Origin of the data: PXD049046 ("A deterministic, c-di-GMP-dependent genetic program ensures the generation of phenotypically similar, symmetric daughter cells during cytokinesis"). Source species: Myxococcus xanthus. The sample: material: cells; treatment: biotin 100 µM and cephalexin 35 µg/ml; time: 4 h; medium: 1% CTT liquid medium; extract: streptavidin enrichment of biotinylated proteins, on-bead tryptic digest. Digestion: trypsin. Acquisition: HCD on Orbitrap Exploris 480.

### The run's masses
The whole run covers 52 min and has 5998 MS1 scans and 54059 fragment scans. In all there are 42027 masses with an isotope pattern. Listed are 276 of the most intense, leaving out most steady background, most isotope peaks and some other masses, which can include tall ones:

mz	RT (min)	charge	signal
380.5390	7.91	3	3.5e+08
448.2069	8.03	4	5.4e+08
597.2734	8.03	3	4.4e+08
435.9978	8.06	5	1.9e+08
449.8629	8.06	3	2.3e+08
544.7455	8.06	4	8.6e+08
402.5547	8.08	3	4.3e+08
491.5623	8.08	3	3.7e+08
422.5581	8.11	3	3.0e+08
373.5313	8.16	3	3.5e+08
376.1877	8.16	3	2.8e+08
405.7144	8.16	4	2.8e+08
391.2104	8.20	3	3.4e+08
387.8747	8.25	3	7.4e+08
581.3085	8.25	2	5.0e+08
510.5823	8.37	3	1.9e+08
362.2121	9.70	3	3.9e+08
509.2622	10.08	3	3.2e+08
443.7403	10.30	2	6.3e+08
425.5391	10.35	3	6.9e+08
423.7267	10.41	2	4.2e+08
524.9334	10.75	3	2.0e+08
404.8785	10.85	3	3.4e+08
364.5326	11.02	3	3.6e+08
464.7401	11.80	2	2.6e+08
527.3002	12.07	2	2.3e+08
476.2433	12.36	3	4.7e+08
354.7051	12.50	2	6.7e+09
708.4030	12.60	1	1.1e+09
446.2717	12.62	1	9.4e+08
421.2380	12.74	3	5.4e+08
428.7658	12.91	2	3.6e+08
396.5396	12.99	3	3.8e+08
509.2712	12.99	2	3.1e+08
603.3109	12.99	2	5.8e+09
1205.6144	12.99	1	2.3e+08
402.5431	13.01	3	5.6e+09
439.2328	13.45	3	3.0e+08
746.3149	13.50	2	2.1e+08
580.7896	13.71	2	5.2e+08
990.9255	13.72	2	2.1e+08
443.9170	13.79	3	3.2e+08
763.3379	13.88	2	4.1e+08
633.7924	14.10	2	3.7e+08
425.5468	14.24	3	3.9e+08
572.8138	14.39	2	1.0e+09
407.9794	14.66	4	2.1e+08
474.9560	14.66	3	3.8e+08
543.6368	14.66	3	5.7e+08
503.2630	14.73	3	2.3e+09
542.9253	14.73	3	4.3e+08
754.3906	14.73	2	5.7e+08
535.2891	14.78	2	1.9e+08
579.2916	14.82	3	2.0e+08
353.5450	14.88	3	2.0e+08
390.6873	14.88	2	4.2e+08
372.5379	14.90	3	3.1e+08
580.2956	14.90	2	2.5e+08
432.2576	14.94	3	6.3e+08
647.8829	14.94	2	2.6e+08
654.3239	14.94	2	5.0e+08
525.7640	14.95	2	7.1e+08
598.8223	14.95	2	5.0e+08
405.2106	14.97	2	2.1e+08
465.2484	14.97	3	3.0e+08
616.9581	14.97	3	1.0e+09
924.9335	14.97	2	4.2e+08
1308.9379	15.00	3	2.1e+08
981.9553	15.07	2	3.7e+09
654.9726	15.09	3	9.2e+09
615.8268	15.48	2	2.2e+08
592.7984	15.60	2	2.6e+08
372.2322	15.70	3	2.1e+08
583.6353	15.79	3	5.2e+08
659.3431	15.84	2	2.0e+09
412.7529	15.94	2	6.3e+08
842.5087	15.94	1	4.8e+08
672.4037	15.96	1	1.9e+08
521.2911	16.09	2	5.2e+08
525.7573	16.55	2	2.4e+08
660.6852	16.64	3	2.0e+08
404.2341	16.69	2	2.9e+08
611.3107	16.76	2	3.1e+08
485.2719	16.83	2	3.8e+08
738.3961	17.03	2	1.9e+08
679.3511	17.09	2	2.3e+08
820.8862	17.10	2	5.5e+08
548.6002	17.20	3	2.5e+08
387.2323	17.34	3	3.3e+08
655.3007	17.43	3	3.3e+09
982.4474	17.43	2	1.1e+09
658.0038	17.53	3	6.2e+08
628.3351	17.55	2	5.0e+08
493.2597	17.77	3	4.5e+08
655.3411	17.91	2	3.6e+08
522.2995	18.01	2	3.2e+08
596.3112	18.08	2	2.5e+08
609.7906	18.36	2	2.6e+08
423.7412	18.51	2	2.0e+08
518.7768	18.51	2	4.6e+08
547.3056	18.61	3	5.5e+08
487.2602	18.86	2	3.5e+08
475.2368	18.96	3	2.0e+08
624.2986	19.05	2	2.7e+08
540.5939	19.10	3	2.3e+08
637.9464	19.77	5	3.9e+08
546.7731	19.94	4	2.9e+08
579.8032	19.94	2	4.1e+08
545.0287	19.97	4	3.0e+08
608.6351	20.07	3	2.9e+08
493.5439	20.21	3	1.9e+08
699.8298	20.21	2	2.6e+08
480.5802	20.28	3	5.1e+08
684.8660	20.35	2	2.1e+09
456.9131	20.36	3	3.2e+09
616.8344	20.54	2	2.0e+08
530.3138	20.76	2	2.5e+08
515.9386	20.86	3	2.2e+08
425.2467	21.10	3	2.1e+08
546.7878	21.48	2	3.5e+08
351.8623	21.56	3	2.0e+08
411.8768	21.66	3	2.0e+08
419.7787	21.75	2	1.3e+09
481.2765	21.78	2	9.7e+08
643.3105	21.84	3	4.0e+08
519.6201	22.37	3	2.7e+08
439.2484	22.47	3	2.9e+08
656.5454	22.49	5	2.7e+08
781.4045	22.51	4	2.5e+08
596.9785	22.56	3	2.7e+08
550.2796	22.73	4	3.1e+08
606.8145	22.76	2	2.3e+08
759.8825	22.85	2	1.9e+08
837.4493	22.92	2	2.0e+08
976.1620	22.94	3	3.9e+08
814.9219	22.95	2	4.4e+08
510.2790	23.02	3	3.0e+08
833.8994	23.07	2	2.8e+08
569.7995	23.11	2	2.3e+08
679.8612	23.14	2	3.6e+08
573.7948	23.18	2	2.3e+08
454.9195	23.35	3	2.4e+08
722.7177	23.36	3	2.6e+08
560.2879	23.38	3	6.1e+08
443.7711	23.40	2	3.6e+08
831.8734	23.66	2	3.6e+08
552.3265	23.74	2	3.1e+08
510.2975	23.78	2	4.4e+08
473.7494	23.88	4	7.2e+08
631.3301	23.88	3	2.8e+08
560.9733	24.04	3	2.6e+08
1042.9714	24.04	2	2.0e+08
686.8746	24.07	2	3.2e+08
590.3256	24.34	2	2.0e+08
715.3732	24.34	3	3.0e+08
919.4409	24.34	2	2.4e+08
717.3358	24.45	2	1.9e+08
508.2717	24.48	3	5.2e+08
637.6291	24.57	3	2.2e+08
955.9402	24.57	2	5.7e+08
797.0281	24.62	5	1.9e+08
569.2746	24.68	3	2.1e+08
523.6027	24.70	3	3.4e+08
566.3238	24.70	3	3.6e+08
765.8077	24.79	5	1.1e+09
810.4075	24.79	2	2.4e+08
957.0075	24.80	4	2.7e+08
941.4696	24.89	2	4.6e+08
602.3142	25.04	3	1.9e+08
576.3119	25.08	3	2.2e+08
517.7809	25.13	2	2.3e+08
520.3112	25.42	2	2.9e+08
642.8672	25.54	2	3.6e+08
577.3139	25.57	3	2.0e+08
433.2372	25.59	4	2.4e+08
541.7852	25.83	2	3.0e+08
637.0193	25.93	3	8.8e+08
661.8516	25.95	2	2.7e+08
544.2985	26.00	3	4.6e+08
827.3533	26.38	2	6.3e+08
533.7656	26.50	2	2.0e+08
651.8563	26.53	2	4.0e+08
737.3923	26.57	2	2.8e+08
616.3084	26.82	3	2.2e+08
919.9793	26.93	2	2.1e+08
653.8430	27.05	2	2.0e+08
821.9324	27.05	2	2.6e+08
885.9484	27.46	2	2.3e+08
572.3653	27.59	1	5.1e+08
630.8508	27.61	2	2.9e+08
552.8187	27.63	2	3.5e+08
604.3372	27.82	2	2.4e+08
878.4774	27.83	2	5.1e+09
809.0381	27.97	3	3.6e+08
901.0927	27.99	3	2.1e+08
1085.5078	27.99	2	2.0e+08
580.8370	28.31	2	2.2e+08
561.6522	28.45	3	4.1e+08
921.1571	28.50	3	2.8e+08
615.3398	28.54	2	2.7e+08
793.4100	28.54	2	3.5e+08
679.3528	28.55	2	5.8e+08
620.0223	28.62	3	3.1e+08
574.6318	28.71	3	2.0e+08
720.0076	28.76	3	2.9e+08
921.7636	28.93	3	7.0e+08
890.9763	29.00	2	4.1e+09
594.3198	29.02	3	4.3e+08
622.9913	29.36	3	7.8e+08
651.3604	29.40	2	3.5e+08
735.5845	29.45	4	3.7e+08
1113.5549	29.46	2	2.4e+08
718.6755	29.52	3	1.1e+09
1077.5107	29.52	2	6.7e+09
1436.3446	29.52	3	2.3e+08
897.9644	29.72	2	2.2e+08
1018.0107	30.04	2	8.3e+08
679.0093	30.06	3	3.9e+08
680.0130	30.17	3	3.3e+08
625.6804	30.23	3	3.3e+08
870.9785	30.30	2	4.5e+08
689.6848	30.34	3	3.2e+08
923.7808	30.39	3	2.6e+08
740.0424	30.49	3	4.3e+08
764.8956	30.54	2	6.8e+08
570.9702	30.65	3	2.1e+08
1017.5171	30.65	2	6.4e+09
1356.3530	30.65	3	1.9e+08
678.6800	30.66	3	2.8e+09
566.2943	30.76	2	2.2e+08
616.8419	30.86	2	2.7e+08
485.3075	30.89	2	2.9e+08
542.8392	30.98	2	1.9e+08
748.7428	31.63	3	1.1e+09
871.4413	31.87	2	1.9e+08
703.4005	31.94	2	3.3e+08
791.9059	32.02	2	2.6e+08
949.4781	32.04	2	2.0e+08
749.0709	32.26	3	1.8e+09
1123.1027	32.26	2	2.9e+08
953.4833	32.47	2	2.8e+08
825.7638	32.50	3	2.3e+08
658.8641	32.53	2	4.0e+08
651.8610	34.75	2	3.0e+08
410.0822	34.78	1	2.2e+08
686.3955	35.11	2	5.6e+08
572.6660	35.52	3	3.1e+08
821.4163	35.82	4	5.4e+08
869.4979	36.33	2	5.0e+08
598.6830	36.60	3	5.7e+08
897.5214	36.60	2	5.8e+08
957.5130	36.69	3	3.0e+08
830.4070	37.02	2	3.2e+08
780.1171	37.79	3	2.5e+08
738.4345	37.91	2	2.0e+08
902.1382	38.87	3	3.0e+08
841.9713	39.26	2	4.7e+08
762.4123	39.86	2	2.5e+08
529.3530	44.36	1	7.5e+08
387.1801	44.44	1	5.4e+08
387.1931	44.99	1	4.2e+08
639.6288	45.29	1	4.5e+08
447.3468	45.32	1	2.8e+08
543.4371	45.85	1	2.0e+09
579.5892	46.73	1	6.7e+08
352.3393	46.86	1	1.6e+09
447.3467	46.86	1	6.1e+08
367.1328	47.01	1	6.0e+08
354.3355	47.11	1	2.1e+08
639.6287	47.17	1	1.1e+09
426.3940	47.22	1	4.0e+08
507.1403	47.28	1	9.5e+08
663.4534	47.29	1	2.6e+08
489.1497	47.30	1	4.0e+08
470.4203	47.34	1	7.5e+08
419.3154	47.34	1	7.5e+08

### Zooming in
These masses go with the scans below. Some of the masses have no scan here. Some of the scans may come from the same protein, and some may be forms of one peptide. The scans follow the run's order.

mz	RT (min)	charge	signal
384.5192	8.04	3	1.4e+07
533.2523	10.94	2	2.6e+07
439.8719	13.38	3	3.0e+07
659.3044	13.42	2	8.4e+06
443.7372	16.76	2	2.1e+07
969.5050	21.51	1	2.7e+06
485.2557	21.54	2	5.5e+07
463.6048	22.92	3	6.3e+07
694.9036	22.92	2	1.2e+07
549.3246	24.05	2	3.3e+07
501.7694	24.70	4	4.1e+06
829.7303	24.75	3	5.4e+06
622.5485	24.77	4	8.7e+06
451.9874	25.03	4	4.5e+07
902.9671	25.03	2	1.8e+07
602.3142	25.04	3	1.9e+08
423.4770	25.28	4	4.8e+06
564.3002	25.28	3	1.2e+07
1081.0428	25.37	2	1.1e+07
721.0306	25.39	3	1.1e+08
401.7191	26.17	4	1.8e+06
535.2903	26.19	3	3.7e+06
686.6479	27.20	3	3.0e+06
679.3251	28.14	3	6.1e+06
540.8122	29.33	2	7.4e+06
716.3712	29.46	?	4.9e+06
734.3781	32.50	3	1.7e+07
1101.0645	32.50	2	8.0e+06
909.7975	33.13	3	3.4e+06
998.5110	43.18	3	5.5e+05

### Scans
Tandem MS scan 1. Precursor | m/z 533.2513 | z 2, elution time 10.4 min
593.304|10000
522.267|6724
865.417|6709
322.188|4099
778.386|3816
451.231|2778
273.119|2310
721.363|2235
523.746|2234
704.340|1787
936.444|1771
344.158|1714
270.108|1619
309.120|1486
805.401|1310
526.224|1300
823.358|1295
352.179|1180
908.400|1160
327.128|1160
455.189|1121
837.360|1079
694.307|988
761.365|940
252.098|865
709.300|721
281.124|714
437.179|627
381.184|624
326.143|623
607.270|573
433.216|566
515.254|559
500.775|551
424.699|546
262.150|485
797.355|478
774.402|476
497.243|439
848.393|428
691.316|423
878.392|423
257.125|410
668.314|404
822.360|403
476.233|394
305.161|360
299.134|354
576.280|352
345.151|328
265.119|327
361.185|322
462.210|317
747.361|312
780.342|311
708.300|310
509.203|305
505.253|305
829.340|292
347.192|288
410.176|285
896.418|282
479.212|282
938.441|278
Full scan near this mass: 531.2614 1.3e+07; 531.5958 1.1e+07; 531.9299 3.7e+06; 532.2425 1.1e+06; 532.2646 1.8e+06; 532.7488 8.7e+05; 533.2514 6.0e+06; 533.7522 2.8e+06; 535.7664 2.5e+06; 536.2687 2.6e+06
Peak identities:
322.188	y2+ +FR
451.231	y3+ +E
522.267	y4+ +A
593.304	y5+ +A
721.363	y6+ +Q
361.185	y6++
778.386	y7+ +G
865.417	y8+ +S
433.216	y8++
305.161	y2-NH3+
576.280	y5-NH3+
704.340	y6-NH3+
352.179	y6-H2O++
761.365	y7-NH3+
381.184	y7-NH3++
848.393	y8-NH3+
424.699	y8-NH3++
270.108	b3-H2O+
327.128	b4-H2O+
455.189	b5-H2O+
526.224	b6-H2O+
257.125	internal GQA
273.119	internal SGQ
344.158	internal ASGQ
Likeliest peptide: EASGQAAEFR, high, 99%
Protein: 4-hydroxyphenylpyruvate dioxygenase (hppD, Q1D8M0)

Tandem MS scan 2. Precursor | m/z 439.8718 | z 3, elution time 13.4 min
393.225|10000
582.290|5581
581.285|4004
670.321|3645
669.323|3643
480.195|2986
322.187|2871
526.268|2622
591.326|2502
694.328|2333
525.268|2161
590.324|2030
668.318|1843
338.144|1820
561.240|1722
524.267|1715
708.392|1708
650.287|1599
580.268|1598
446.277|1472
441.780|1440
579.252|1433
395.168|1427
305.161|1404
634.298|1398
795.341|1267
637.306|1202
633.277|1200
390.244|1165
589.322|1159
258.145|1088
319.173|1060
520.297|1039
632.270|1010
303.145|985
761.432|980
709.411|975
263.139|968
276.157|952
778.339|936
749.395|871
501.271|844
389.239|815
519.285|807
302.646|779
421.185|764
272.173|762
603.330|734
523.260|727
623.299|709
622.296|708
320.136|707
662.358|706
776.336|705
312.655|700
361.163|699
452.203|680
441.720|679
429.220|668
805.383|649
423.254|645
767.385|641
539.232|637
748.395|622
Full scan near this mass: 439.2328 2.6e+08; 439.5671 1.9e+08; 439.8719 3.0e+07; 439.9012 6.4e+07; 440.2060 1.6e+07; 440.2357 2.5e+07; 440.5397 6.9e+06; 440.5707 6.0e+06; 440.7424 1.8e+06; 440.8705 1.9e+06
Peak identities:
322.187	y2+ +FR
393.225	y3+ +A
524.267	y4+ +M
581.285	y5+ +G
668.318	y6+ +S
338.144	b3+ +AEH
395.168	b4+ +G
579.252	b6+ +PS
650.287	b7+ +A
305.161	y2-NH3+
320.136	b3-H2O+
561.240	b6-H2O+
776.336	b9-H2O+
622.296	a7+
421.185	internal EHGP
Likeliest peptide: AEHGPSASGMAFR, high, 99%
Protein: 4-hydroxyphenylpyruvate dioxygenase (hppD, Q1D8M0)
Likely interfering peptide: HGGGGGGFGGGGFGSR, charge 3, m/z 440.87; its peaks: y3+ 319.173, b7+ 480.195, y5+ 523.260, y7+ 637.306, y8+ 694.328

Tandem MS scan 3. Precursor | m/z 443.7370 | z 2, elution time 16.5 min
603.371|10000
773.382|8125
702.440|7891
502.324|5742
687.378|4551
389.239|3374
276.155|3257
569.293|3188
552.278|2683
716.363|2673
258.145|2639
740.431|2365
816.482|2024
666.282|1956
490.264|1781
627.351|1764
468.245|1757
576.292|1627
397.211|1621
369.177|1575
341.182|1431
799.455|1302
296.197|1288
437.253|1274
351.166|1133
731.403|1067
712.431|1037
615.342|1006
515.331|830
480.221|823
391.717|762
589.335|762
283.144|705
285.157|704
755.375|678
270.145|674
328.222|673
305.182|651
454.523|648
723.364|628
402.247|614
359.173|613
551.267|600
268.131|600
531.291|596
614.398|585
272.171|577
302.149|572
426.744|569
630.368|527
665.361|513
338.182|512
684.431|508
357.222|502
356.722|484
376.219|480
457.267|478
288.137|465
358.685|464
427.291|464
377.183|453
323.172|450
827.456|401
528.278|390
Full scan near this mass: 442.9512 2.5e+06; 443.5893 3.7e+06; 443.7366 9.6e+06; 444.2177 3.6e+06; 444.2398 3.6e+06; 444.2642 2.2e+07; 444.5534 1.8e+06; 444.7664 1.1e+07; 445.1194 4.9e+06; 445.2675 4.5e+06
Peak identities:
397.211	y3+ +YSK
468.245	y4+ +A
569.293	y5+ +T
716.363	y6+ +F
358.685	y6++
773.382	y7+ +G
490.264	b5+
755.375	y7-H2O+
377.183	internal GFTA
Likeliest peptide: LGFTAYSK, high, 99%
Protein: 4-hydroxyphenylpyruvate dioxygenase (hppD, Q1D8M0)
Likely interfering peptide: ANVTLLEK, charge 2, m/z 444.26; its peaks: y2+ 276.155, b3+ 285.157, y3+ 389.239, y4+ 502.324, y5+ 603.371, y6+ 702.440, y7+ 816.482

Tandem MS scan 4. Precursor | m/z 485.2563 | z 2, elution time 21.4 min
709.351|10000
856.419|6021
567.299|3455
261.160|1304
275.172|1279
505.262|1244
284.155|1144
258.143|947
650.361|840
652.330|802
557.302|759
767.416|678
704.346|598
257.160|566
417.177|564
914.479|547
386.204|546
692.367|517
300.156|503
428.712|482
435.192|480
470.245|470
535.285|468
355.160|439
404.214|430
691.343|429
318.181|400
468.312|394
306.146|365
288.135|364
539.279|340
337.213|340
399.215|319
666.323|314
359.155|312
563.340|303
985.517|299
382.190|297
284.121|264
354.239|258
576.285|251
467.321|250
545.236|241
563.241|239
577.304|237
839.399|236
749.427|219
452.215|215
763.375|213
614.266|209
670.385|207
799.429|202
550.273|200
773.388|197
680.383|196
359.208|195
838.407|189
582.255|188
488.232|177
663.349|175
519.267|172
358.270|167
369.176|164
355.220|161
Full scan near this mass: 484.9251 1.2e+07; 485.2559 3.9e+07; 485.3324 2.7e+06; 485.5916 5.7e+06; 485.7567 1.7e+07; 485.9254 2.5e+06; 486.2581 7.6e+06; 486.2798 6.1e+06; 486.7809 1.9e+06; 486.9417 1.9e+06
Peak identities:
275.172	y2+ +QK
404.214	y3+ +E
505.262	y4+ +T
652.330	y5+ +F
709.351	y6+ +G
856.419	y7+ +F
428.712	y7++
261.160	b2+ +IF
318.181	b3+ +G
257.160	y2-H2O+
258.143	y2-NH3+
386.204	y3-H2O+
488.232	y4-NH3+
691.343	y6-H2O+
838.407	y7-H2O+
839.399	y7-NH3+
288.135	internal GFT-H2O
306.146	internal GFT
359.155	internal TEQ
Likeliest peptide: IFGFTEQK, high, 99%
Protein: 4-hydroxyphenylpyruvate dioxygenase (hppD, Q1D8M0)
Likely interfering peptide: LADPAAFSIPASHR, charge 3, m/z 484.92; its peaks: b3+ 300.156, y4+ 470.245, b6+ 539.279, y5+ 567.299, y6+ 680.383, y7+ 767.416, b8+ 773.388, y8+ 914.479, y9+ 985.517

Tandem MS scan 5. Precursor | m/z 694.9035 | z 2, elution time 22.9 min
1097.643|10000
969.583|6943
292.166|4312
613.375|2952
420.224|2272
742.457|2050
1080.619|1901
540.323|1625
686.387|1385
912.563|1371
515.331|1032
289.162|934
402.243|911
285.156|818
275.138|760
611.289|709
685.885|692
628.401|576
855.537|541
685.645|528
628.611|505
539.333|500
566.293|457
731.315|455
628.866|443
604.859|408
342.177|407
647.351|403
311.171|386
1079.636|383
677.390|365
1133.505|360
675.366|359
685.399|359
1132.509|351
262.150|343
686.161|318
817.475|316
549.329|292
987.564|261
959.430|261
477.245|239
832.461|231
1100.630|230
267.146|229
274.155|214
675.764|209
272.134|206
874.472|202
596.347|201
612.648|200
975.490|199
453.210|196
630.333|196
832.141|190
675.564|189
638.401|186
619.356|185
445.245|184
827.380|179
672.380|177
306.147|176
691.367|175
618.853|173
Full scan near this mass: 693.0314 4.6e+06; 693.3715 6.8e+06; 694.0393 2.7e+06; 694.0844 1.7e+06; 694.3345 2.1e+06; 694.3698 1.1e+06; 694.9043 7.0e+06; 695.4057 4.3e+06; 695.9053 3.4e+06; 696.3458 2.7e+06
Peak identities:
289.162	y2+ +NR
402.243	y3+ +I
515.331	y4+ +L
742.457	y6+ +NL
855.537	y7+ +I
912.563	y8+ +G
969.583	y9+ +G
1097.643	y10+ +Q
549.329	y10++
613.375	y11++ +K
292.166	b2+ +YK
420.224	b3+ +Q
477.245	b4+ +G
647.351	b6+ +GI
874.472	b8+ +NL
987.564	b9+ +L
272.134	y2-NH3+
1080.619	y10-NH3+
604.859	y11-NH3++
274.155	b2-H2O+
275.138	b2-NH3+
619.356	a6+
686.387	precursor-NH3++
285.156	internal GIN
342.177	internal GGIN
Likeliest peptide: YKQGGINLLINR, high, 99%
Protein: 4-hydroxyphenylpyruvate dioxygenase (hppD, Q1D8M0)

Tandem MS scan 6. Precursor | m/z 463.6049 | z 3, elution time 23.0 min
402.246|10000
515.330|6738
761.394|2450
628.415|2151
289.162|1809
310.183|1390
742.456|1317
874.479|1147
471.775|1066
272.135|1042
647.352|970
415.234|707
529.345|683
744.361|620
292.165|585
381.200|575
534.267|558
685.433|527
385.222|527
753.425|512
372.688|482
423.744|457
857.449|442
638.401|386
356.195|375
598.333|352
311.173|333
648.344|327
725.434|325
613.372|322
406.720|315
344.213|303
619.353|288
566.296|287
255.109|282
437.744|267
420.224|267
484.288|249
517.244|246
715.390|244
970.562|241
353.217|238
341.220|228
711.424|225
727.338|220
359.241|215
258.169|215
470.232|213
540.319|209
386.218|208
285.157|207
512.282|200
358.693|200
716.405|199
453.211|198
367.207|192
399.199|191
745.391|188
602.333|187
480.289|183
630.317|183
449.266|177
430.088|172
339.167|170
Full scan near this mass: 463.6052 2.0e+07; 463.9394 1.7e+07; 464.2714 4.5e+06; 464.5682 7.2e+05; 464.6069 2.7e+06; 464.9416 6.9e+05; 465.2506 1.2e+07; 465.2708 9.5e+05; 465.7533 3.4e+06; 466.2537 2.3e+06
The same neutral mass as scan 5, at another charge and at about the same time. The peaks in common include that scan's b3+, b6+, b8+, y2+, y3+, y4+, y6+ and y11++.
Peak identities:
289.162	y2+ +NR
402.246	y3+ +I
515.330	y4+ +L
258.169	y4++
628.415	y5+ +L
742.456	y6+ +N
613.372	y11++
292.165	b2+ +YK
420.224	b3+ +Q
534.267	b5+ +GG
647.352	b6+ +I
761.394	b7+ +N
381.200	b7++
874.479	b8+ +L
437.744	b8++
272.135	y2-NH3+
385.222	y3-NH3+
725.434	y6-NH3+
517.244	b5-NH3+
744.361	b7-NH3+
372.688	b7-NH3++
857.449	b8-NH3+
619.353	a6+
285.157	internal GIN
341.220	internal INL
356.195	internal QGGI
Likeliest peptide: YKQGGINLLINR, high, 99%
Protein: 4-hydroxyphenylpyruvate dioxygenase (hppD, Q1D8M0)

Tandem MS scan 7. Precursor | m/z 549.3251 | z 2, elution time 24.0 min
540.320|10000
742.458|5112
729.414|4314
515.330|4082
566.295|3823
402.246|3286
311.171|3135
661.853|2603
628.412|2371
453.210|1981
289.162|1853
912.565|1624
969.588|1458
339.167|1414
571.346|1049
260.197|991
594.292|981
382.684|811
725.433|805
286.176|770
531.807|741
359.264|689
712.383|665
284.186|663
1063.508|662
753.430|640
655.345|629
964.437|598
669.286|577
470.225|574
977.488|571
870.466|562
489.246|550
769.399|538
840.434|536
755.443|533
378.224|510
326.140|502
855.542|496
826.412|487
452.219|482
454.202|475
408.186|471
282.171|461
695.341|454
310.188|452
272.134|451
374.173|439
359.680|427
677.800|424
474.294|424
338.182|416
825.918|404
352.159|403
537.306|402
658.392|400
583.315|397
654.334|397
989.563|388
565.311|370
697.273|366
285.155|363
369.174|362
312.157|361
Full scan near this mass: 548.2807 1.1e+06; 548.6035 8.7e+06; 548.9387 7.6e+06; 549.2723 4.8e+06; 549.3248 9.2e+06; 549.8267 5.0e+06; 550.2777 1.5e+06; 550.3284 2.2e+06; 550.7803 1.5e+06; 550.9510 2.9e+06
Against scan 5, the neutral mass is about 291.16 Da lighter. The peaks in common include scan 5's y2+, y3+, y4+, y6+, y7+, y8+ and y9+. Moved by the same mass: that scan's b8+ to 583.315 (b6+ here).
Peak identities:
289.162	y2+ +NR
402.246	y3+ +I
515.330	y4+ +L
628.412	y5+ +L
742.458	y6+ +N
855.542	y7+ +I
912.565	y8+ +G
969.588	y9+ +G
583.315	b6+
272.134	y2-NH3+
725.433	y6-NH3+
338.182	b4-H2O+
339.167	b4-NH3+
453.210	b5-NH3+
565.311	b6-H2O+
566.295	b6-NH3+
540.320	precursor-H2O++
285.155	internal GIN
Likeliest peptide: QGGINLLINR, high, 99%
Protein: 4-hydroxyphenylpyruvate dioxygenase (hppD, Q1D8M0)

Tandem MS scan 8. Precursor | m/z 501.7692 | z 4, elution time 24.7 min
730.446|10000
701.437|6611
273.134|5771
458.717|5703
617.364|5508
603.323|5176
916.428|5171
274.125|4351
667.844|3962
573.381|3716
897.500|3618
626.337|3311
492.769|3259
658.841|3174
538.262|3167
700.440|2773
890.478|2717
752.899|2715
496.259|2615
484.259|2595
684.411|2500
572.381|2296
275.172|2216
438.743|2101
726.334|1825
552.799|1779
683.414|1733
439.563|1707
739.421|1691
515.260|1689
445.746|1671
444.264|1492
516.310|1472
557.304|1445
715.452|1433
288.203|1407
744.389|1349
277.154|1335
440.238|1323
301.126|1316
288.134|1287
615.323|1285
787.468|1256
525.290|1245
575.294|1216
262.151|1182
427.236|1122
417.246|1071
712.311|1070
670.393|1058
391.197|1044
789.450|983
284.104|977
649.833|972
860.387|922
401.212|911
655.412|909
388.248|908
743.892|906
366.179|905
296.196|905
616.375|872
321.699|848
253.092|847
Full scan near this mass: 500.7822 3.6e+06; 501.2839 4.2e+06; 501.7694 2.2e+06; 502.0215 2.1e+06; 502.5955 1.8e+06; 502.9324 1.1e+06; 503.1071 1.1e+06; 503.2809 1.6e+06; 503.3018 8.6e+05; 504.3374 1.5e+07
Peak identities:
525.290	y4+
626.337	y5+ +T
739.421	y6+ +L
438.743	y7++ +H
496.259	y8++ +D
552.799	y9++ +L
603.323	y10++ +T
667.844	y11++ +E
752.899	y13++ +GL
401.212	b4+
557.304	b6+ +VG
670.393	b7+ +L
658.841	y11-H2O++
743.892	y13-H2O++
744.389	y13-NH3++
366.179	internal LDH
Likeliest peptide: AKNSVGLETLDHLTHNVR, high, 99%
Protein: 4-hydroxyphenylpyruvate dioxygenase (hppD, Q1D8M0)

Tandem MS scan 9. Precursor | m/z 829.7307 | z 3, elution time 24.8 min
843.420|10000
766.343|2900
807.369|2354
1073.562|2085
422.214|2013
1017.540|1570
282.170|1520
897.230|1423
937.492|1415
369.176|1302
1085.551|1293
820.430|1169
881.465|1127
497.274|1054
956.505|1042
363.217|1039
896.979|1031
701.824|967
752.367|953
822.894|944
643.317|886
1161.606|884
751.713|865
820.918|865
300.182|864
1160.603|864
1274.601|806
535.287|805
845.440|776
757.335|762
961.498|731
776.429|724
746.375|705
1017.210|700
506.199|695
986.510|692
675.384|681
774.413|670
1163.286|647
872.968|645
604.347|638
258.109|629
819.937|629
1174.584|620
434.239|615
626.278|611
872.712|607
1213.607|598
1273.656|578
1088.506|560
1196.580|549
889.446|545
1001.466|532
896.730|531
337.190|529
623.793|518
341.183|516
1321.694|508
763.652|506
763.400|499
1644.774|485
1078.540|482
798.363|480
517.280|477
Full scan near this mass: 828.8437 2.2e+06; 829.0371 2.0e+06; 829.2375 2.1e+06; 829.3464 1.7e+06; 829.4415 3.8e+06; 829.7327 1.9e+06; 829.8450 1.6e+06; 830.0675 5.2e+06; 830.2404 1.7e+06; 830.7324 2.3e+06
Peak identities:
746.375	y8+
843.420	y9+ +P
422.214	y9++
956.505	y10+ +I
1085.551	y11+ +E
1213.607	y12+ +Q
1001.466	b9+
1088.506	b10+ +S
1274.601	b11+ +W
701.824	b12++ +Q
766.343	b13++ +E
1644.774	b14+ +I
822.894	b14++
1196.580	y12-NH3+
757.335	b13-H2O++
258.109	internal GAE
Likeliest peptide: HGEKGTLYDSWQEIPGAEAAEAK, fairly high, 90%
Protein: 4-hydroxyphenylpyruvate dioxygenase (hppD, Q1D8M0)

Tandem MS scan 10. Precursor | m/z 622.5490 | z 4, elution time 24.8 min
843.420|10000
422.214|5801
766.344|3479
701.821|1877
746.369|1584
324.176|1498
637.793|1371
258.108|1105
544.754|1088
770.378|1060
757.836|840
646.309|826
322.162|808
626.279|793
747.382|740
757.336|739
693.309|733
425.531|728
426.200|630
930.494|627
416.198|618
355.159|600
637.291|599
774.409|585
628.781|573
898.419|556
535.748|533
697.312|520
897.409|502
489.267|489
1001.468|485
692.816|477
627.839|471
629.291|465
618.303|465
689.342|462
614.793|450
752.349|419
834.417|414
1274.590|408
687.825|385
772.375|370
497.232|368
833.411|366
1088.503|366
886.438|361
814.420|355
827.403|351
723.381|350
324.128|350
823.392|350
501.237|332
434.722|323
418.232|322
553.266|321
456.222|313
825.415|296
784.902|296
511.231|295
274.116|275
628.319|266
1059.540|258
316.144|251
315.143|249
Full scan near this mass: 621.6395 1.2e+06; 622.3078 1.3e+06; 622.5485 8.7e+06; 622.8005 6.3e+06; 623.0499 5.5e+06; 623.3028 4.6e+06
Same neutral mass as scan 9, in a different charge state and at about the same time. The peaks in common include that scan's b9+, b10+, b11+, b12++, b13++, y8+, y9+ and y9++.
Peak identities:
418.232	y4+
489.267	y5+ +A
618.303	y6+ +E
689.342	y7+ +A
746.369	y8+ +G
843.420	y9+ +P
422.214	y9++
324.128	b3+ +HGE
723.381	b7+
886.438	b8+ +Y
1001.468	b9+ +D
501.237	b9++
1088.503	b10+ +S
544.754	b10++
1274.590	b11+ +W
637.793	b11++
425.531	b11+++
701.821	b12++ +Q
766.344	b13++ +E
511.231	b13+++
825.415	y9-H2O+
434.722	b8-H2O++
535.748	b10-H2O++
628.781	b11-H2O++
692.816	b12-H2O++
693.309	b12-NH3++
757.836	b13-NH3++
258.108	internal QE
274.116	internal SW
315.143	internal WQ
355.159	internal PGAE
426.200	internal PGAEA
497.232	internal PGAEAA
Likeliest peptide: HGEKGTLYDSWQEIPGAEAAEAK, high, 99%
Protein: 4-hydroxyphenylpyruvate dioxygenase (hppD, Q1D8M0)

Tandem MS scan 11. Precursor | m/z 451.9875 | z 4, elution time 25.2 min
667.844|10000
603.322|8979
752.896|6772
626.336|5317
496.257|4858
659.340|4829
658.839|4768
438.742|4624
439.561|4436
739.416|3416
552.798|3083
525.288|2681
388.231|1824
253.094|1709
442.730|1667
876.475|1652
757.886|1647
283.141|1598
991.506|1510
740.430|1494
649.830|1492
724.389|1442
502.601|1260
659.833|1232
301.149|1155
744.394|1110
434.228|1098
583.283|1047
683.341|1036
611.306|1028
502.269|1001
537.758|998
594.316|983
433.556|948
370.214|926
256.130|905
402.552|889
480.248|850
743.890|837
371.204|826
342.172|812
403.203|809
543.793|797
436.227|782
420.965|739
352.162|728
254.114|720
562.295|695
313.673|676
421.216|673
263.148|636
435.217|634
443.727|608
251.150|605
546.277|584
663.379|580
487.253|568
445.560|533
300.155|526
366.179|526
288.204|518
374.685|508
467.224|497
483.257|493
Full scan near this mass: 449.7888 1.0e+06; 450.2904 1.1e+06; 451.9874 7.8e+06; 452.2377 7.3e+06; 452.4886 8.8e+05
Against scan 8, this peptide measures about 199.13 Da lighter. The peaks in common include that scan's y5+, y6+, y7++, y8++, y9++, y10++, y11++ and y13++.
Peak identities:
388.231	y3+ +NVR
525.288	y4+ +H
263.148	y4++
626.336	y5+ +T
313.673	y5++
739.416	y6+ +L
370.214	y6++
876.475	y7+ +H
438.742	y7++
991.506	y8+ +D
496.257	y8++
552.798	y9++ +L
603.322	y10++ +T
402.552	y10+++
667.844	y11++ +E
445.560	y11+++
724.389	y12++ +L
483.257	y12+++
752.896	y13++ +G
502.269	y13+++
301.149	b3+ +NSV
371.204	y3-NH3+
487.253	y8-H2O++
543.793	y9-H2O++
594.316	y10-H2O++
658.839	y11-H2O++
659.340	y11-NH3++
743.890	y13-H2O++
283.141	b3-H2O+
683.341	b7-H2O+
251.150	internal HL
253.094	internal DH
300.155	internal GLE
366.179	internal LDH
467.224	internal TLDH
502.601	y13+++ iso1
744.394	y13-H2O++ iso1
Likeliest peptide: NSVGLETLDHLTHNVR, high, 99%
Protein: 4-hydroxyphenylpyruvate dioxygenase (hppD, Q1D8M0)

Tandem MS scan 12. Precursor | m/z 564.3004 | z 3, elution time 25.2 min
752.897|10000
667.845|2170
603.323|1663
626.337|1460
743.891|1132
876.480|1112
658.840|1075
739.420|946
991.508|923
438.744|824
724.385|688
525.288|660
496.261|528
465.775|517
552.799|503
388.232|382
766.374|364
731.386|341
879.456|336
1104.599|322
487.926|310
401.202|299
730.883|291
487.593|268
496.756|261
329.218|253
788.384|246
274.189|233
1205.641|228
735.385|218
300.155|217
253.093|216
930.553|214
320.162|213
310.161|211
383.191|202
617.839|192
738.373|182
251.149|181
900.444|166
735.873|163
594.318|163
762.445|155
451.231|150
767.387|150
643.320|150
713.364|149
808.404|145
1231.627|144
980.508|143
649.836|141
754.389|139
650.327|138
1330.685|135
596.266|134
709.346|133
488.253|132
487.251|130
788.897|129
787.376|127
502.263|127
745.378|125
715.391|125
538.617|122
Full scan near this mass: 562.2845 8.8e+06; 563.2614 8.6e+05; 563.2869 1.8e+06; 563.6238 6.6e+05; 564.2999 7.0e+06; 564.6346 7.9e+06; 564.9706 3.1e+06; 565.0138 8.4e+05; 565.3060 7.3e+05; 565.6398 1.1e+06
Compared with scan 11, this peptide measures about 114.04 Da lighter. The peaks in common include that scan's y7++, y8+, y8++, y9++, y10++, y11++, y12++ and y13++.
Peak identities:
274.189	y2+ +VR
388.232	y3+ +N
525.288	y4+ +H
626.337	y5+ +T
739.420	y6+ +L
876.480	y7+ +H
438.744	y7++
991.508	y8+ +D
496.261	y8++
1104.599	y9+ +L
552.799	y9++
1205.641	y10+ +T
603.323	y10++
667.845	y11++ +E
724.385	y12++ +L
752.897	y13++ +G
487.251	y8-H2O++
594.318	y10-H2O++
658.840	y11-H2O++
743.891	y13-H2O++
251.149	internal HL
253.093	internal DH
300.155	internal GLE
401.202	internal GLET
Likeliest peptide: SVGLETLDHLTHNVR, high, 99%
Protein: 4-hydroxyphenylpyruvate dioxygenase (hppD, Q1D8M0)

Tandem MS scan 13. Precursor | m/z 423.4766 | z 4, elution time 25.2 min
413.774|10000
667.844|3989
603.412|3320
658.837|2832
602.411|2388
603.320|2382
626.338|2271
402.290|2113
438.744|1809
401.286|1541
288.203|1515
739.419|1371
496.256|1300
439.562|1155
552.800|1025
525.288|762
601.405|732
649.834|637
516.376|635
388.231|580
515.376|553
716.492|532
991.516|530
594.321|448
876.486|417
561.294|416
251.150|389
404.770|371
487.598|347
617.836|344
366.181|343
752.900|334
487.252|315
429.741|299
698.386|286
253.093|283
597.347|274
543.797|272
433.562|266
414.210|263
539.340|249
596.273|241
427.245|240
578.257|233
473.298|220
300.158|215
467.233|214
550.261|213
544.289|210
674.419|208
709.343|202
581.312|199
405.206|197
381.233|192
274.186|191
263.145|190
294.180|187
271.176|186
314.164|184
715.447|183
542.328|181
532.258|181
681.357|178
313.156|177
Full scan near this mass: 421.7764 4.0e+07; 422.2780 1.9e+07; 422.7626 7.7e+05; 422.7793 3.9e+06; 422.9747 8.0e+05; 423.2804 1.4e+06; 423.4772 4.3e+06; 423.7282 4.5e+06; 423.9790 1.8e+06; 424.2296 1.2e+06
The same neutral mass as scan 12, in a different charge state and at about the same time. Shared peaks include scan 12's y7+, y7++, y8+, y8++, y9++, y10++, y11++ and y13++.
Peak identities:
274.186	y2+ +VR
388.231	y3+ +N
525.288	y4+ +H
263.145	y4++
626.338	y5+ +T
739.419	y6+ +L
876.486	y7+ +H
438.744	y7++
991.516	y8+ +D
496.256	y8++
552.800	y9++ +L
603.320	y10++ +T
667.844	y11++ +E
752.900	y13++ +GL
709.343	b13++
429.741	y7-H2O++
487.252	y8-H2O++
543.797	y9-H2O++
544.289	y9-NH3++
594.321	y10-H2O++
658.837	y11-H2O++
300.158	internal GLE
Likeliest peptide: SVGLETLDHLTHNVR, high, 99%
Protein: 4-hydroxyphenylpyruvate dioxygenase (hppD, Q1D8M0)

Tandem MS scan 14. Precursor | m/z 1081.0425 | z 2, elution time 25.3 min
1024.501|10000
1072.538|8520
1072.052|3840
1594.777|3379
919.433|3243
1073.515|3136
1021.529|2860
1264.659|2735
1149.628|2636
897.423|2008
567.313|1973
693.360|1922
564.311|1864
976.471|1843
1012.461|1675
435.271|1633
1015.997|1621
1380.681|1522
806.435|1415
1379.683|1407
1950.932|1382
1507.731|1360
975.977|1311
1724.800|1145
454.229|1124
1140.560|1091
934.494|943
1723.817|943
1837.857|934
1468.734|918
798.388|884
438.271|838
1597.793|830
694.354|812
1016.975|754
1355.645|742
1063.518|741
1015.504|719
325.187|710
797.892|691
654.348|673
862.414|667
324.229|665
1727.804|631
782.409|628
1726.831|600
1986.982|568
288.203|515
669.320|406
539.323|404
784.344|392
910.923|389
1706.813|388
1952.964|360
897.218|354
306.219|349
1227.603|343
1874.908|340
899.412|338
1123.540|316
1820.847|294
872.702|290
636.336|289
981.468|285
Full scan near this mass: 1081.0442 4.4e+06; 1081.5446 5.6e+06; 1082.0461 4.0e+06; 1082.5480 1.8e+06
Peak identities:
288.203	y2+ +IR
435.271	y3+ +F
564.311	y4+ +E
693.360	y5+ +E
806.435	y6+ +I
934.494	y7+ +Q
1021.529	y8+ +S
1149.628	y9+ +K
1264.659	y10+ +D
1379.683	y11+ +D
1507.731	y12+ +Q
1594.777	y13+ +S
797.892	y13++
1723.817	y14+ +E
862.414	y14++
1837.857	y15+ +N
919.433	y15++
1950.932	y16+ +L
975.977	y16++
1024.501	y17++ +P
324.229	b3+ +IPL
438.271	b4+ +N
567.313	b5+ +E
654.348	b6+ +S
782.409	b7+ +Q
897.423	b8+ +D
1012.461	b9+ +D
1140.560	b10+ +K
1227.603	b11+ +S
1355.645	b12+ +Q
1468.734	b13+ +I
1597.793	b14+ +E
1726.831	b15+ +E
1986.982	b17+ +FI
1706.813	y14-NH3+
1820.847	y15-NH3+
910.923	y15-NH3++
1015.504	y17-H2O++
1015.997	y17-NH3++
306.219	b3-H2O+
636.336	b6-H2O+
1123.540	b10-NH3+
669.320	b12-H2O++
539.323	a5+
1072.052	precursor-H2O++
1072.538	precursor-NH3++
325.187	internal PLN
454.229	internal PLNE
798.388	y13++ iso1
976.471	y16++ iso1
1380.681	y11+ iso1
Likeliest peptide: IPLNESQDDKSQIEEFIR, high, 99%
Protein: 4-hydroxyphenylpyruvate dioxygenase (hppD, Q1D8M0)

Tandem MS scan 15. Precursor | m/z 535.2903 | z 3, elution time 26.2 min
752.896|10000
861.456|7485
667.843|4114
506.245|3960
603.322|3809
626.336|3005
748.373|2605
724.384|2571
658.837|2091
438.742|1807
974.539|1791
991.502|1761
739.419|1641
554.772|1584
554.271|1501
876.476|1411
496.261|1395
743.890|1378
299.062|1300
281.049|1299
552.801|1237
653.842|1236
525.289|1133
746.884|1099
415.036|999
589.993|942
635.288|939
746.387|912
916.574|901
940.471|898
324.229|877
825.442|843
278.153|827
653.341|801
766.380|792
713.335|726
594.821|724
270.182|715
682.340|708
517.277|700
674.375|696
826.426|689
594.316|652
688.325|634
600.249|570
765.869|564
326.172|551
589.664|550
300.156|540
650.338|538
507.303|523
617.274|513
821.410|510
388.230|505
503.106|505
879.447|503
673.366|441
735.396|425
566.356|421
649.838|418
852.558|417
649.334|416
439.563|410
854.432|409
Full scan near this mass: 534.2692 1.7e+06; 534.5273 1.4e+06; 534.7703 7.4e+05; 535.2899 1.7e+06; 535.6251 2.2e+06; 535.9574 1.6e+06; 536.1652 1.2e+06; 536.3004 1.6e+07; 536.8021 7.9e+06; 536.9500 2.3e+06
Relative to scan 13, the neutral mass is about 87.03 Da lighter. Recurring here: that scan's y7+, y7++, y8+, y8++, y9++, y10++, y11++ and y13++.
Peak identities:
388.230	y3+ +NVR
525.289	y4+ +H
626.336	y5+ +T
739.419	y6+ +L
876.476	y7+ +H
438.742	y7++
991.502	y8+ +D
496.261	y8++
552.801	y9++ +L
603.322	y10++ +T
667.843	y11++ +E
724.384	y12++ +L
752.896	y13++ +G
270.182	b3+ +VGL
594.316	y10-H2O++
658.837	y11-H2O++
743.890	y13-H2O++
300.156	internal GLE
594.821	y10-H2O++ iso1
Likeliest peptide: VGLETLDHLTHNVR, high, 99%
Protein: 4-hydroxyphenylpyruvate dioxygenase (hppD, Q1D8M0)

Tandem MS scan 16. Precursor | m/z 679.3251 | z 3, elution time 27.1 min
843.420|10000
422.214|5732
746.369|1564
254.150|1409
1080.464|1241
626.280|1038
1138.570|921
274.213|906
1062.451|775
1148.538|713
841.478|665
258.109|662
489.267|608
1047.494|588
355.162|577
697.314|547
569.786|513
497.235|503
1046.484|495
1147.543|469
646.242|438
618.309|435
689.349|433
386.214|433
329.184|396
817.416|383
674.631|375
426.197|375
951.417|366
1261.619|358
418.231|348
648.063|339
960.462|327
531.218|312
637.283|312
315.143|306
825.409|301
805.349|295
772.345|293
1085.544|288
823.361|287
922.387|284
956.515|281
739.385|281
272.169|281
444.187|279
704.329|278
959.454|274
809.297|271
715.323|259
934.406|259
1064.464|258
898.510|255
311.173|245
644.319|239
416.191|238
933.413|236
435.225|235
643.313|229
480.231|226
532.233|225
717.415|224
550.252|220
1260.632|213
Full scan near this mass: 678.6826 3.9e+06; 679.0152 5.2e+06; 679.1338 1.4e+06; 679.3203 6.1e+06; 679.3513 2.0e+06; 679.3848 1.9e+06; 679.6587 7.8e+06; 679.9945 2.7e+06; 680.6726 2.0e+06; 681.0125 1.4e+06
Compared with scan 10, this peptide measures about 451.21 Da lighter. Shared peaks include scan 10's y4+, y5+, y6+, y7+, y8+, y9+ and y9++. Shifted by that mass: that scan's b8+ to 435.225 (b4+ here), b9+ to 550.252 (b5+ here), b10+ to 637.283 (b6+ here), b11+ to 823.361 (b7+ here).
Peak identities:
418.231	y4+
489.267	y5+ +A
618.309	y6+ +E
689.349	y7+ +A
746.369	y8+ +G
843.420	y9+ +P
422.214	y9++
1085.544	y11+ +EI
435.225	b4+
550.252	b5+ +D
637.283	b6+ +S
823.361	b7+ +W
951.417	b8+ +Q
1080.464	b9+ +E
329.184	y3-H2O+
825.409	y9-H2O+
254.150	b3-H2O+
805.349	b7-H2O+
933.413	b8-H2O+
1062.451	b9-H2O+
258.109	internal QE
315.143	internal WQ
355.162	internal PGAE
426.197	internal PGAEA
444.187	internal WQE
497.235	internal PGAEAA
531.218	internal SWQE
Likeliest peptide: GTLYDSWQEIPGAEAAEAK, high, 99%
Protein: 4-hydroxyphenylpyruvate dioxygenase (hppD, Q1D8M0)

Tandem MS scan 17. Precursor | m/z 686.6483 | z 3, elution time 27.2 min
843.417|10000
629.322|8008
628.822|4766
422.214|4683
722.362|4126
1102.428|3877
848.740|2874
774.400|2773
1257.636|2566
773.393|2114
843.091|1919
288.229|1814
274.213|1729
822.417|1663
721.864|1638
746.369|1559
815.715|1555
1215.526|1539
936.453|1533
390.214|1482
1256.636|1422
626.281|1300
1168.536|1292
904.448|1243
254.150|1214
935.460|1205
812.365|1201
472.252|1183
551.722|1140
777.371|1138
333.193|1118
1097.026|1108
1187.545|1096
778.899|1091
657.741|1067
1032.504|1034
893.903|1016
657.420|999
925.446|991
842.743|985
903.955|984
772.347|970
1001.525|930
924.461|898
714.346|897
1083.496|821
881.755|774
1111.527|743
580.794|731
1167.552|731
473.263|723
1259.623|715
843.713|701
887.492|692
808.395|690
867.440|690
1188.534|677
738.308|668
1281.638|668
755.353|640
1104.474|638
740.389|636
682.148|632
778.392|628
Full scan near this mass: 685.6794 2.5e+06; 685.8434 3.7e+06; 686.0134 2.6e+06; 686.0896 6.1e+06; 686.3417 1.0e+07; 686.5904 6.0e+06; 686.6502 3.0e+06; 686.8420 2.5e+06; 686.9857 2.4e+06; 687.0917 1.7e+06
Peak identities:
746.369	y8+
843.417	y9+ +P
422.214	y9++
812.365	y15++
893.903	y16++ +Y
1102.428	b9+
1215.526	b10+ +I
254.150	b3-H2O+
Likeliest peptide: GTLYDSWQEIPGAEAAEAK + a sodium ion in place of a proton (+21.982 Da) (site open), low, 40%
Protein: 4-hydroxyphenylpyruvate dioxygenase (hppD, Q1D8M0), if the peptide is right

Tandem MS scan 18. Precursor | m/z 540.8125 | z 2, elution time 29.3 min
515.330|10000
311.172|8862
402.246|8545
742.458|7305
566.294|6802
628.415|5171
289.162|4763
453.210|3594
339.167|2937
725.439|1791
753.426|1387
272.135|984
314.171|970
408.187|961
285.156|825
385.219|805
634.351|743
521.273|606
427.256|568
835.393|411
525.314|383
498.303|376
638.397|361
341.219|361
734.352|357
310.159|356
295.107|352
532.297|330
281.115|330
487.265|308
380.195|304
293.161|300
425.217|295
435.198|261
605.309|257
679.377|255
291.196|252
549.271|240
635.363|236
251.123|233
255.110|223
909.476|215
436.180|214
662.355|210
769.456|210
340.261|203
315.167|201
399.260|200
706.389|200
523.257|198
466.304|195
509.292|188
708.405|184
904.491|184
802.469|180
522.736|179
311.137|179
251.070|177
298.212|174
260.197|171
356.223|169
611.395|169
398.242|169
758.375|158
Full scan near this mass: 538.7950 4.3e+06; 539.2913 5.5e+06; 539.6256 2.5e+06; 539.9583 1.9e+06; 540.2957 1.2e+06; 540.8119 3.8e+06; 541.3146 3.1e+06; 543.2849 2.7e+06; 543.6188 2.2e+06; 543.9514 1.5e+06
Against scan 7, the neutral mass is about 17.03 Da lighter. The peaks in common include that scan's y2+, y3+, y4+, y5+ and y6+. Moved by the same mass: that scan's b6+ to 566.294.
Peak identities:
289.162	y2+ +NR
402.246	y3+ +I
515.330	y4+ +L
628.415	y5+ +L
742.458	y6+ +N
339.167	b4+
453.210	b5+ +N
566.294	b6+ +L
679.377	b7+ +L
272.135	y2-NH3+
385.219	y3-NH3+
498.303	y4-NH3+
435.198	b5-H2O+
436.180	b5-NH3+
549.271	b6-NH3+
662.355	b7-NH3+
311.172	a4+
425.217	a5+
532.297	precursor-NH3++
285.156	internal GIN
340.261	internal LLI
341.219	internal INL
398.242	internal GINL
Likeliest peptide: (pyro)-QGGINLLINR, high, 99%
Protein: 4-hydroxyphenylpyruvate dioxygenase (hppD, Q1D8M0)

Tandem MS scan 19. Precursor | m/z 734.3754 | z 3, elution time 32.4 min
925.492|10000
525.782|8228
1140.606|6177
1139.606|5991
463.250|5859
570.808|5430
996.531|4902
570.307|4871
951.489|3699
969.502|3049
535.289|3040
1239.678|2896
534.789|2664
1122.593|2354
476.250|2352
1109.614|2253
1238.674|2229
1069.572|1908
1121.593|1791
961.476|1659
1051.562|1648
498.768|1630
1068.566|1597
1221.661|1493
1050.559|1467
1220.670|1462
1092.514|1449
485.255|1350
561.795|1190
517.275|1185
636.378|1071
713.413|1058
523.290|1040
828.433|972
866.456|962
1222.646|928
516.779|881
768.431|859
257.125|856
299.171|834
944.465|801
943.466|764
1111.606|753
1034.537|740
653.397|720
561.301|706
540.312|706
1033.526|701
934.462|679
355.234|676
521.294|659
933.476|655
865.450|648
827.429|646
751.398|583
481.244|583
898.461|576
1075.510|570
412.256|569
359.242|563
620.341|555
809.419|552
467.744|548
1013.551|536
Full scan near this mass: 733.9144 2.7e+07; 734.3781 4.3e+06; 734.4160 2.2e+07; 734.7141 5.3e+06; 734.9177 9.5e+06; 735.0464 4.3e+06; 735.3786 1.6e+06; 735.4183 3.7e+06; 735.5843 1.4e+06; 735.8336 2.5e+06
Peak identities:
359.242	y3+ +AIR
713.413	y4+ +K(bio)
828.433	y5+ +D
925.492	y6+ +P
463.250	y6++
996.531	y7+ +A
498.768	y7++
1109.614	y8+ +I
257.125	b3+ +GQA
961.476	b10+
1092.514	b11+ +M
1222.646	y9-H2O+
943.466	b10-H2O+
933.476	a10+
476.250	internal LFSQ
944.465	b10-H2O+ iso1
Likeliest peptide: GQATGLFSQAMIAPDK(bio)AIR, low, 40%
Protein: 4-hydroxyphenylpyruvate dioxygenase (hppD, Q1D8M0), if the peptide is right

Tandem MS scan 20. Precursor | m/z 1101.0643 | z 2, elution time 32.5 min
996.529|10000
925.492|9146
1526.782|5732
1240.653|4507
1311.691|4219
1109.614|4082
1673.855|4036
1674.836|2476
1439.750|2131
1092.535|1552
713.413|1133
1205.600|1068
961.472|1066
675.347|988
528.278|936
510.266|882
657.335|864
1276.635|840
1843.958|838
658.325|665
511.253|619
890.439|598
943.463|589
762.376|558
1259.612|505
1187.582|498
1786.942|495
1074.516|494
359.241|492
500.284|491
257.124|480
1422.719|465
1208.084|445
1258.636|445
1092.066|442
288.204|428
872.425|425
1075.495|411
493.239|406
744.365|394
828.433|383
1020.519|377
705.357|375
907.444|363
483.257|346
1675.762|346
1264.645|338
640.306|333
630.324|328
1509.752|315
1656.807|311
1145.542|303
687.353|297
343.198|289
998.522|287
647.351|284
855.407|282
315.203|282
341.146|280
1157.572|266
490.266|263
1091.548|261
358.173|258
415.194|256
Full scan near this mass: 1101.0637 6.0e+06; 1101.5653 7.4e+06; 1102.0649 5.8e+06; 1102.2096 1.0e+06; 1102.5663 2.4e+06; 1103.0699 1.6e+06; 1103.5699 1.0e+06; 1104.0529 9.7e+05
Peak identities:
288.204	y2+ +IR
359.241	y3+ +A
713.413	y4+ +K(bio)
828.433	y5+ +D
925.492	y6+ +P
996.529	y7+ +A
1109.614	y8+ +I
1240.653	y9+ +M
1311.691	y10+ +A
1439.750	y11+ +Q
1526.782	y12+ +S
1673.855	y13+ +F
1786.942	y14+ +L
1843.958	y15+ +G
257.124	b3+ +GQA
358.173	b4+ +T
415.194	b5+ +G
528.278	b6+ +L
675.347	b7+ +F
762.376	b8+ +S
890.439	b9+ +Q
961.472	b10+ +A
1205.600	b12+ +MI
1276.635	b13+ +A
1422.719	y11-NH3+
1509.752	y12-NH3+
341.146	b4-NH3+
510.266	b6-H2O+
511.253	b6-NH3+
657.335	b7-H2O+
658.325	b7-NH3+
744.365	b8-H2O+
872.425	b9-H2O+
943.463	b10-H2O+
1075.495	b11-NH3+
1187.582	b12-H2O+
1258.636	b13-H2O+
1259.612	b13-NH3+
500.284	a6+
647.351	a7+
1092.066	precursor-H2O++
343.198	internal ATGL
Likeliest peptide: GQATGLFSQAMIAPDK(bio)AIR, fairly high, 85%; QGATGLFSQAMIAPDK(bio)AIR, very low, 5%
Protein: 4-hydroxyphenylpyruvate dioxygenase (hppD, Q1D8M0)

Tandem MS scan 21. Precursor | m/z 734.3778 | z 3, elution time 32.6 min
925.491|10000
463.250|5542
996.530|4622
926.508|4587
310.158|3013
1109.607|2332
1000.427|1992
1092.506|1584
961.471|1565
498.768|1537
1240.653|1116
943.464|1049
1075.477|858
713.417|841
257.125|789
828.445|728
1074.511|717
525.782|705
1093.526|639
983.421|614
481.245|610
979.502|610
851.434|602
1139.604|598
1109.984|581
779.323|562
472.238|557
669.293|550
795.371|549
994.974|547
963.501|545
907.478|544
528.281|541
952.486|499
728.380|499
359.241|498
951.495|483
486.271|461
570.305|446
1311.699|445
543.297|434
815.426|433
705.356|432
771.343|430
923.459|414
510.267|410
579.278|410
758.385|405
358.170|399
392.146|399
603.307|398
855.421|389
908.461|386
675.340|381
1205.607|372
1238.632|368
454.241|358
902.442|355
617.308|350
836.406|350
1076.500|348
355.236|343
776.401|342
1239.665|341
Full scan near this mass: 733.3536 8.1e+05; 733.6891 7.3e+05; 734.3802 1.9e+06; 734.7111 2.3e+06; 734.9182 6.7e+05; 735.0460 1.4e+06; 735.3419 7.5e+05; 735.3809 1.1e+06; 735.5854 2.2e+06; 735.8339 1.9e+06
The same neutral mass as scan 20, in a different charge state and at about the same time. Shared peaks include that scan's y3+, y4+, y5+, y6+, y7+, y8+, y9+ and y10+.
Peak identities:
359.241	y3+ +AIR
713.417	y4+ +K(bio)
828.445	y5+ +D
925.491	y6+ +P
463.250	y6++
996.530	y7+ +A
498.768	y7++
1109.607	y8+ +I
1240.653	y9+ +M
1311.699	y10+ +A
257.125	b3+ +GQA
358.170	b4+ +T
528.281	b6+ +GL
675.340	b7+ +F
961.471	b10+ +SQA
1092.506	b11+ +M
1205.607	b12+ +I
907.478	y6-H2O+
908.461	y6-NH3+
454.241	y6-H2O++
979.502	y7-NH3+
510.267	b6-H2O+
943.464	b10-H2O+
1074.511	b11-H2O+
1075.477	b11-NH3+
728.380	precursor-H2O+++
Likeliest peptide: GQATGLFSQAMIAPDK(bio)AIR, fairly high, 90%
Protein: 4-hydroxyphenylpyruvate dioxygenase (hppD, Q1D8M0)

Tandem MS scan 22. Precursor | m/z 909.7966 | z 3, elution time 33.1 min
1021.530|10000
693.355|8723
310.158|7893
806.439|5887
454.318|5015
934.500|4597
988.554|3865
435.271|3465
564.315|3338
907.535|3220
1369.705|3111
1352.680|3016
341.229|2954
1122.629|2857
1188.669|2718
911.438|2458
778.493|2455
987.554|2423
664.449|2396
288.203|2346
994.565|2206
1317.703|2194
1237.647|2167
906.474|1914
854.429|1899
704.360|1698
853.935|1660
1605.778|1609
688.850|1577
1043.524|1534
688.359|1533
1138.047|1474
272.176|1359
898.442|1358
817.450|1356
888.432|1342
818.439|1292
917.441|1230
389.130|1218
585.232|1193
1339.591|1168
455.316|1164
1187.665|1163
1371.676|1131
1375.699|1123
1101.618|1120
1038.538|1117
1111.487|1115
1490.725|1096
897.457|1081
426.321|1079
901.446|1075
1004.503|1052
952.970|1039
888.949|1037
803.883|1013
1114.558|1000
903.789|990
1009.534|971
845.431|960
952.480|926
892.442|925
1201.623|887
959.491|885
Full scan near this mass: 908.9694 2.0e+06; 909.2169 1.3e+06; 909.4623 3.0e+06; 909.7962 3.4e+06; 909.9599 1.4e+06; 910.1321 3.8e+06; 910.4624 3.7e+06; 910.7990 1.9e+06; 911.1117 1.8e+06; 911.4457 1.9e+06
Relative to scan 14, this peptide measures about 566.30 Da heavier. The peaks in common include that scan's y2+, y3+, y4+, y5+, y6+, y7+ and y8+.
Peak identities:
288.203	y2+ +IR
435.271	y3+ +F
564.315	y4+ +E
693.355	y5+ +E
806.439	y6+ +I
934.500	y7+ +Q
1021.530	y8+ +S
1375.699	y9+ +K(bio)
688.359	y9++
1490.725	y10+ +D
341.229	b3+ +AIR
454.318	b4+ +I
664.449	b6+ +PL
778.493	b7+ +N
907.535	b8+ +E
994.565	b9+ +S
1122.629	b10+ +Q
1237.647	b11+ +D
1352.680	b12+ +D
853.935	b13++ +K(bio)
897.457	b14++ +S
1004.503	y8-NH3+
888.432	b14-H2O++
952.480	b15-H2O++
952.970	b15-NH3++
1138.047	b18-H2O++
426.321	a4+
903.789	precursor-H2O+++
585.232	internal DDK(bio)
854.429	b13++ iso1
Likeliest peptide: AIRIPLNESQDDK(bio)SQIEEFIR, fairly high, 90%
Protein: 4-hydroxyphenylpyruvate dioxygenase (hppD, Q1D8M0)

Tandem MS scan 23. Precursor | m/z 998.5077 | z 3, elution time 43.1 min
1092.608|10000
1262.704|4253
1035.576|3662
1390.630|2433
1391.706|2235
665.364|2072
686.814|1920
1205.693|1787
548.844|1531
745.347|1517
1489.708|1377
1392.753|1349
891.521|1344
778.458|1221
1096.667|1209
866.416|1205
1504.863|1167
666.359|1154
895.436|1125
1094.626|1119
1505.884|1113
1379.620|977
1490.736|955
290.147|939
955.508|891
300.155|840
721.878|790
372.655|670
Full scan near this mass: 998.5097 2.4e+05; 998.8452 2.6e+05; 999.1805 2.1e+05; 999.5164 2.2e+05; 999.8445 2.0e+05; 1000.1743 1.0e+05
Peak identities:
290.147	y2+ +DR
665.364	y5+ +YLV
778.458	y6+ +L
891.521	y7+ +L
1035.576	y9+ +GS
1092.608	y10+ +G
1205.693	y11+ +I
1262.704	y12+ +G
1504.863	y14+ +LE
1390.630	b14+
1489.708	b15+ +V
745.347	b15++
866.416	b17++ +LE
686.814	b14-H2O++
300.155	internal LGE
Likeliest peptide: AADPERGSLGEGSYVLEGIGGSLLYLVDR, fairly high, 90%
Protein: 4-hydroxyphenylpyruvate dioxygenase (hppD, Q1D8M0)

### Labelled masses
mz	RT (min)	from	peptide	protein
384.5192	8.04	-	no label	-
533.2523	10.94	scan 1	EASGQAAEFR	hppD
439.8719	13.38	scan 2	AEHGPSASGMAFR	hppD
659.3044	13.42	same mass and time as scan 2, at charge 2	AEHGPSASGMAFR	hppD
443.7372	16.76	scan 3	LGFTAYSK	hppD
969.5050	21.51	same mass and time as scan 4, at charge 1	IFGFTEQK	hppD
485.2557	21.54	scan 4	IFGFTEQK	hppD
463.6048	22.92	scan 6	YKQGGINLLINR	hppD
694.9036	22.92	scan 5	YKQGGINLLINR	hppD
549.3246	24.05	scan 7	QGGINLLINR	hppD
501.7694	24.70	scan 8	AKNSVGLETLDHLTHNVR	hppD
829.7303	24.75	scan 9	HGEKGTLYDSWQEIPGAEAAEAK	hppD
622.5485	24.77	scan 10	HGEKGTLYDSWQEIPGAEAAEAK	hppD
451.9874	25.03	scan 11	NSVGLETLDHLTHNVR	hppD
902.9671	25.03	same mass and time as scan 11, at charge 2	NSVGLETLDHLTHNVR	hppD
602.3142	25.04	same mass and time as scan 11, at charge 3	NSVGLETLDHLTHNVR	hppD
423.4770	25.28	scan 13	SVGLETLDHLTHNVR	hppD
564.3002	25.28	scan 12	SVGLETLDHLTHNVR	hppD
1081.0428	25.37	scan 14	IPLNESQDDKSQIEEFIR	hppD
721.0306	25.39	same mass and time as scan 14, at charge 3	IPLNESQDDKSQIEEFIR	hppD
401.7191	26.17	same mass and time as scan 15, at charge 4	VGLETLDHLTHNVR	hppD
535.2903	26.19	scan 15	VGLETLDHLTHNVR	hppD
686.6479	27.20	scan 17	GTLYDSWQEIPGAEAAEAK and a sodium ion in place of a proton (+21.982 Da), position not fixed by the fragments (only a guess)	hppD, if the peptide is right
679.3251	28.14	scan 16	GTLYDSWQEIPGAEAAEAK	hppD
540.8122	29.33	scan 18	(pyro)-QGGINLLINR	hppD
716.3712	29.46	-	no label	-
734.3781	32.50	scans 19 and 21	GQATGLFSQAMIAPDK(bio)AIR	hppD
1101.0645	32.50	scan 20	GQATGLFSQAMIAPDK(bio)AIR	hppD
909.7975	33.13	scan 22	AIRIPLNESQDDK(bio)SQIEEFIR	hppD
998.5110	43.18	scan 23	AADPERGSLGEGSYVLEGIGGSLLYLVDR	hppD

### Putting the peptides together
- Scans 1, 2, 3, 4, 5, 6, 7, 8, 9, 10, 11, 12, 13, 14, 15, 16, 18, 20, 21, 22 and 23: 16 peptides of 4-hydroxyphenylpyruvate dioxygenase (hppD, Q1D8M0). These scans cover residues 34-41, 50-84, 102-169, 183-190 and 196-232 of its 354 residues. Scans 17 and 19 may belong here too.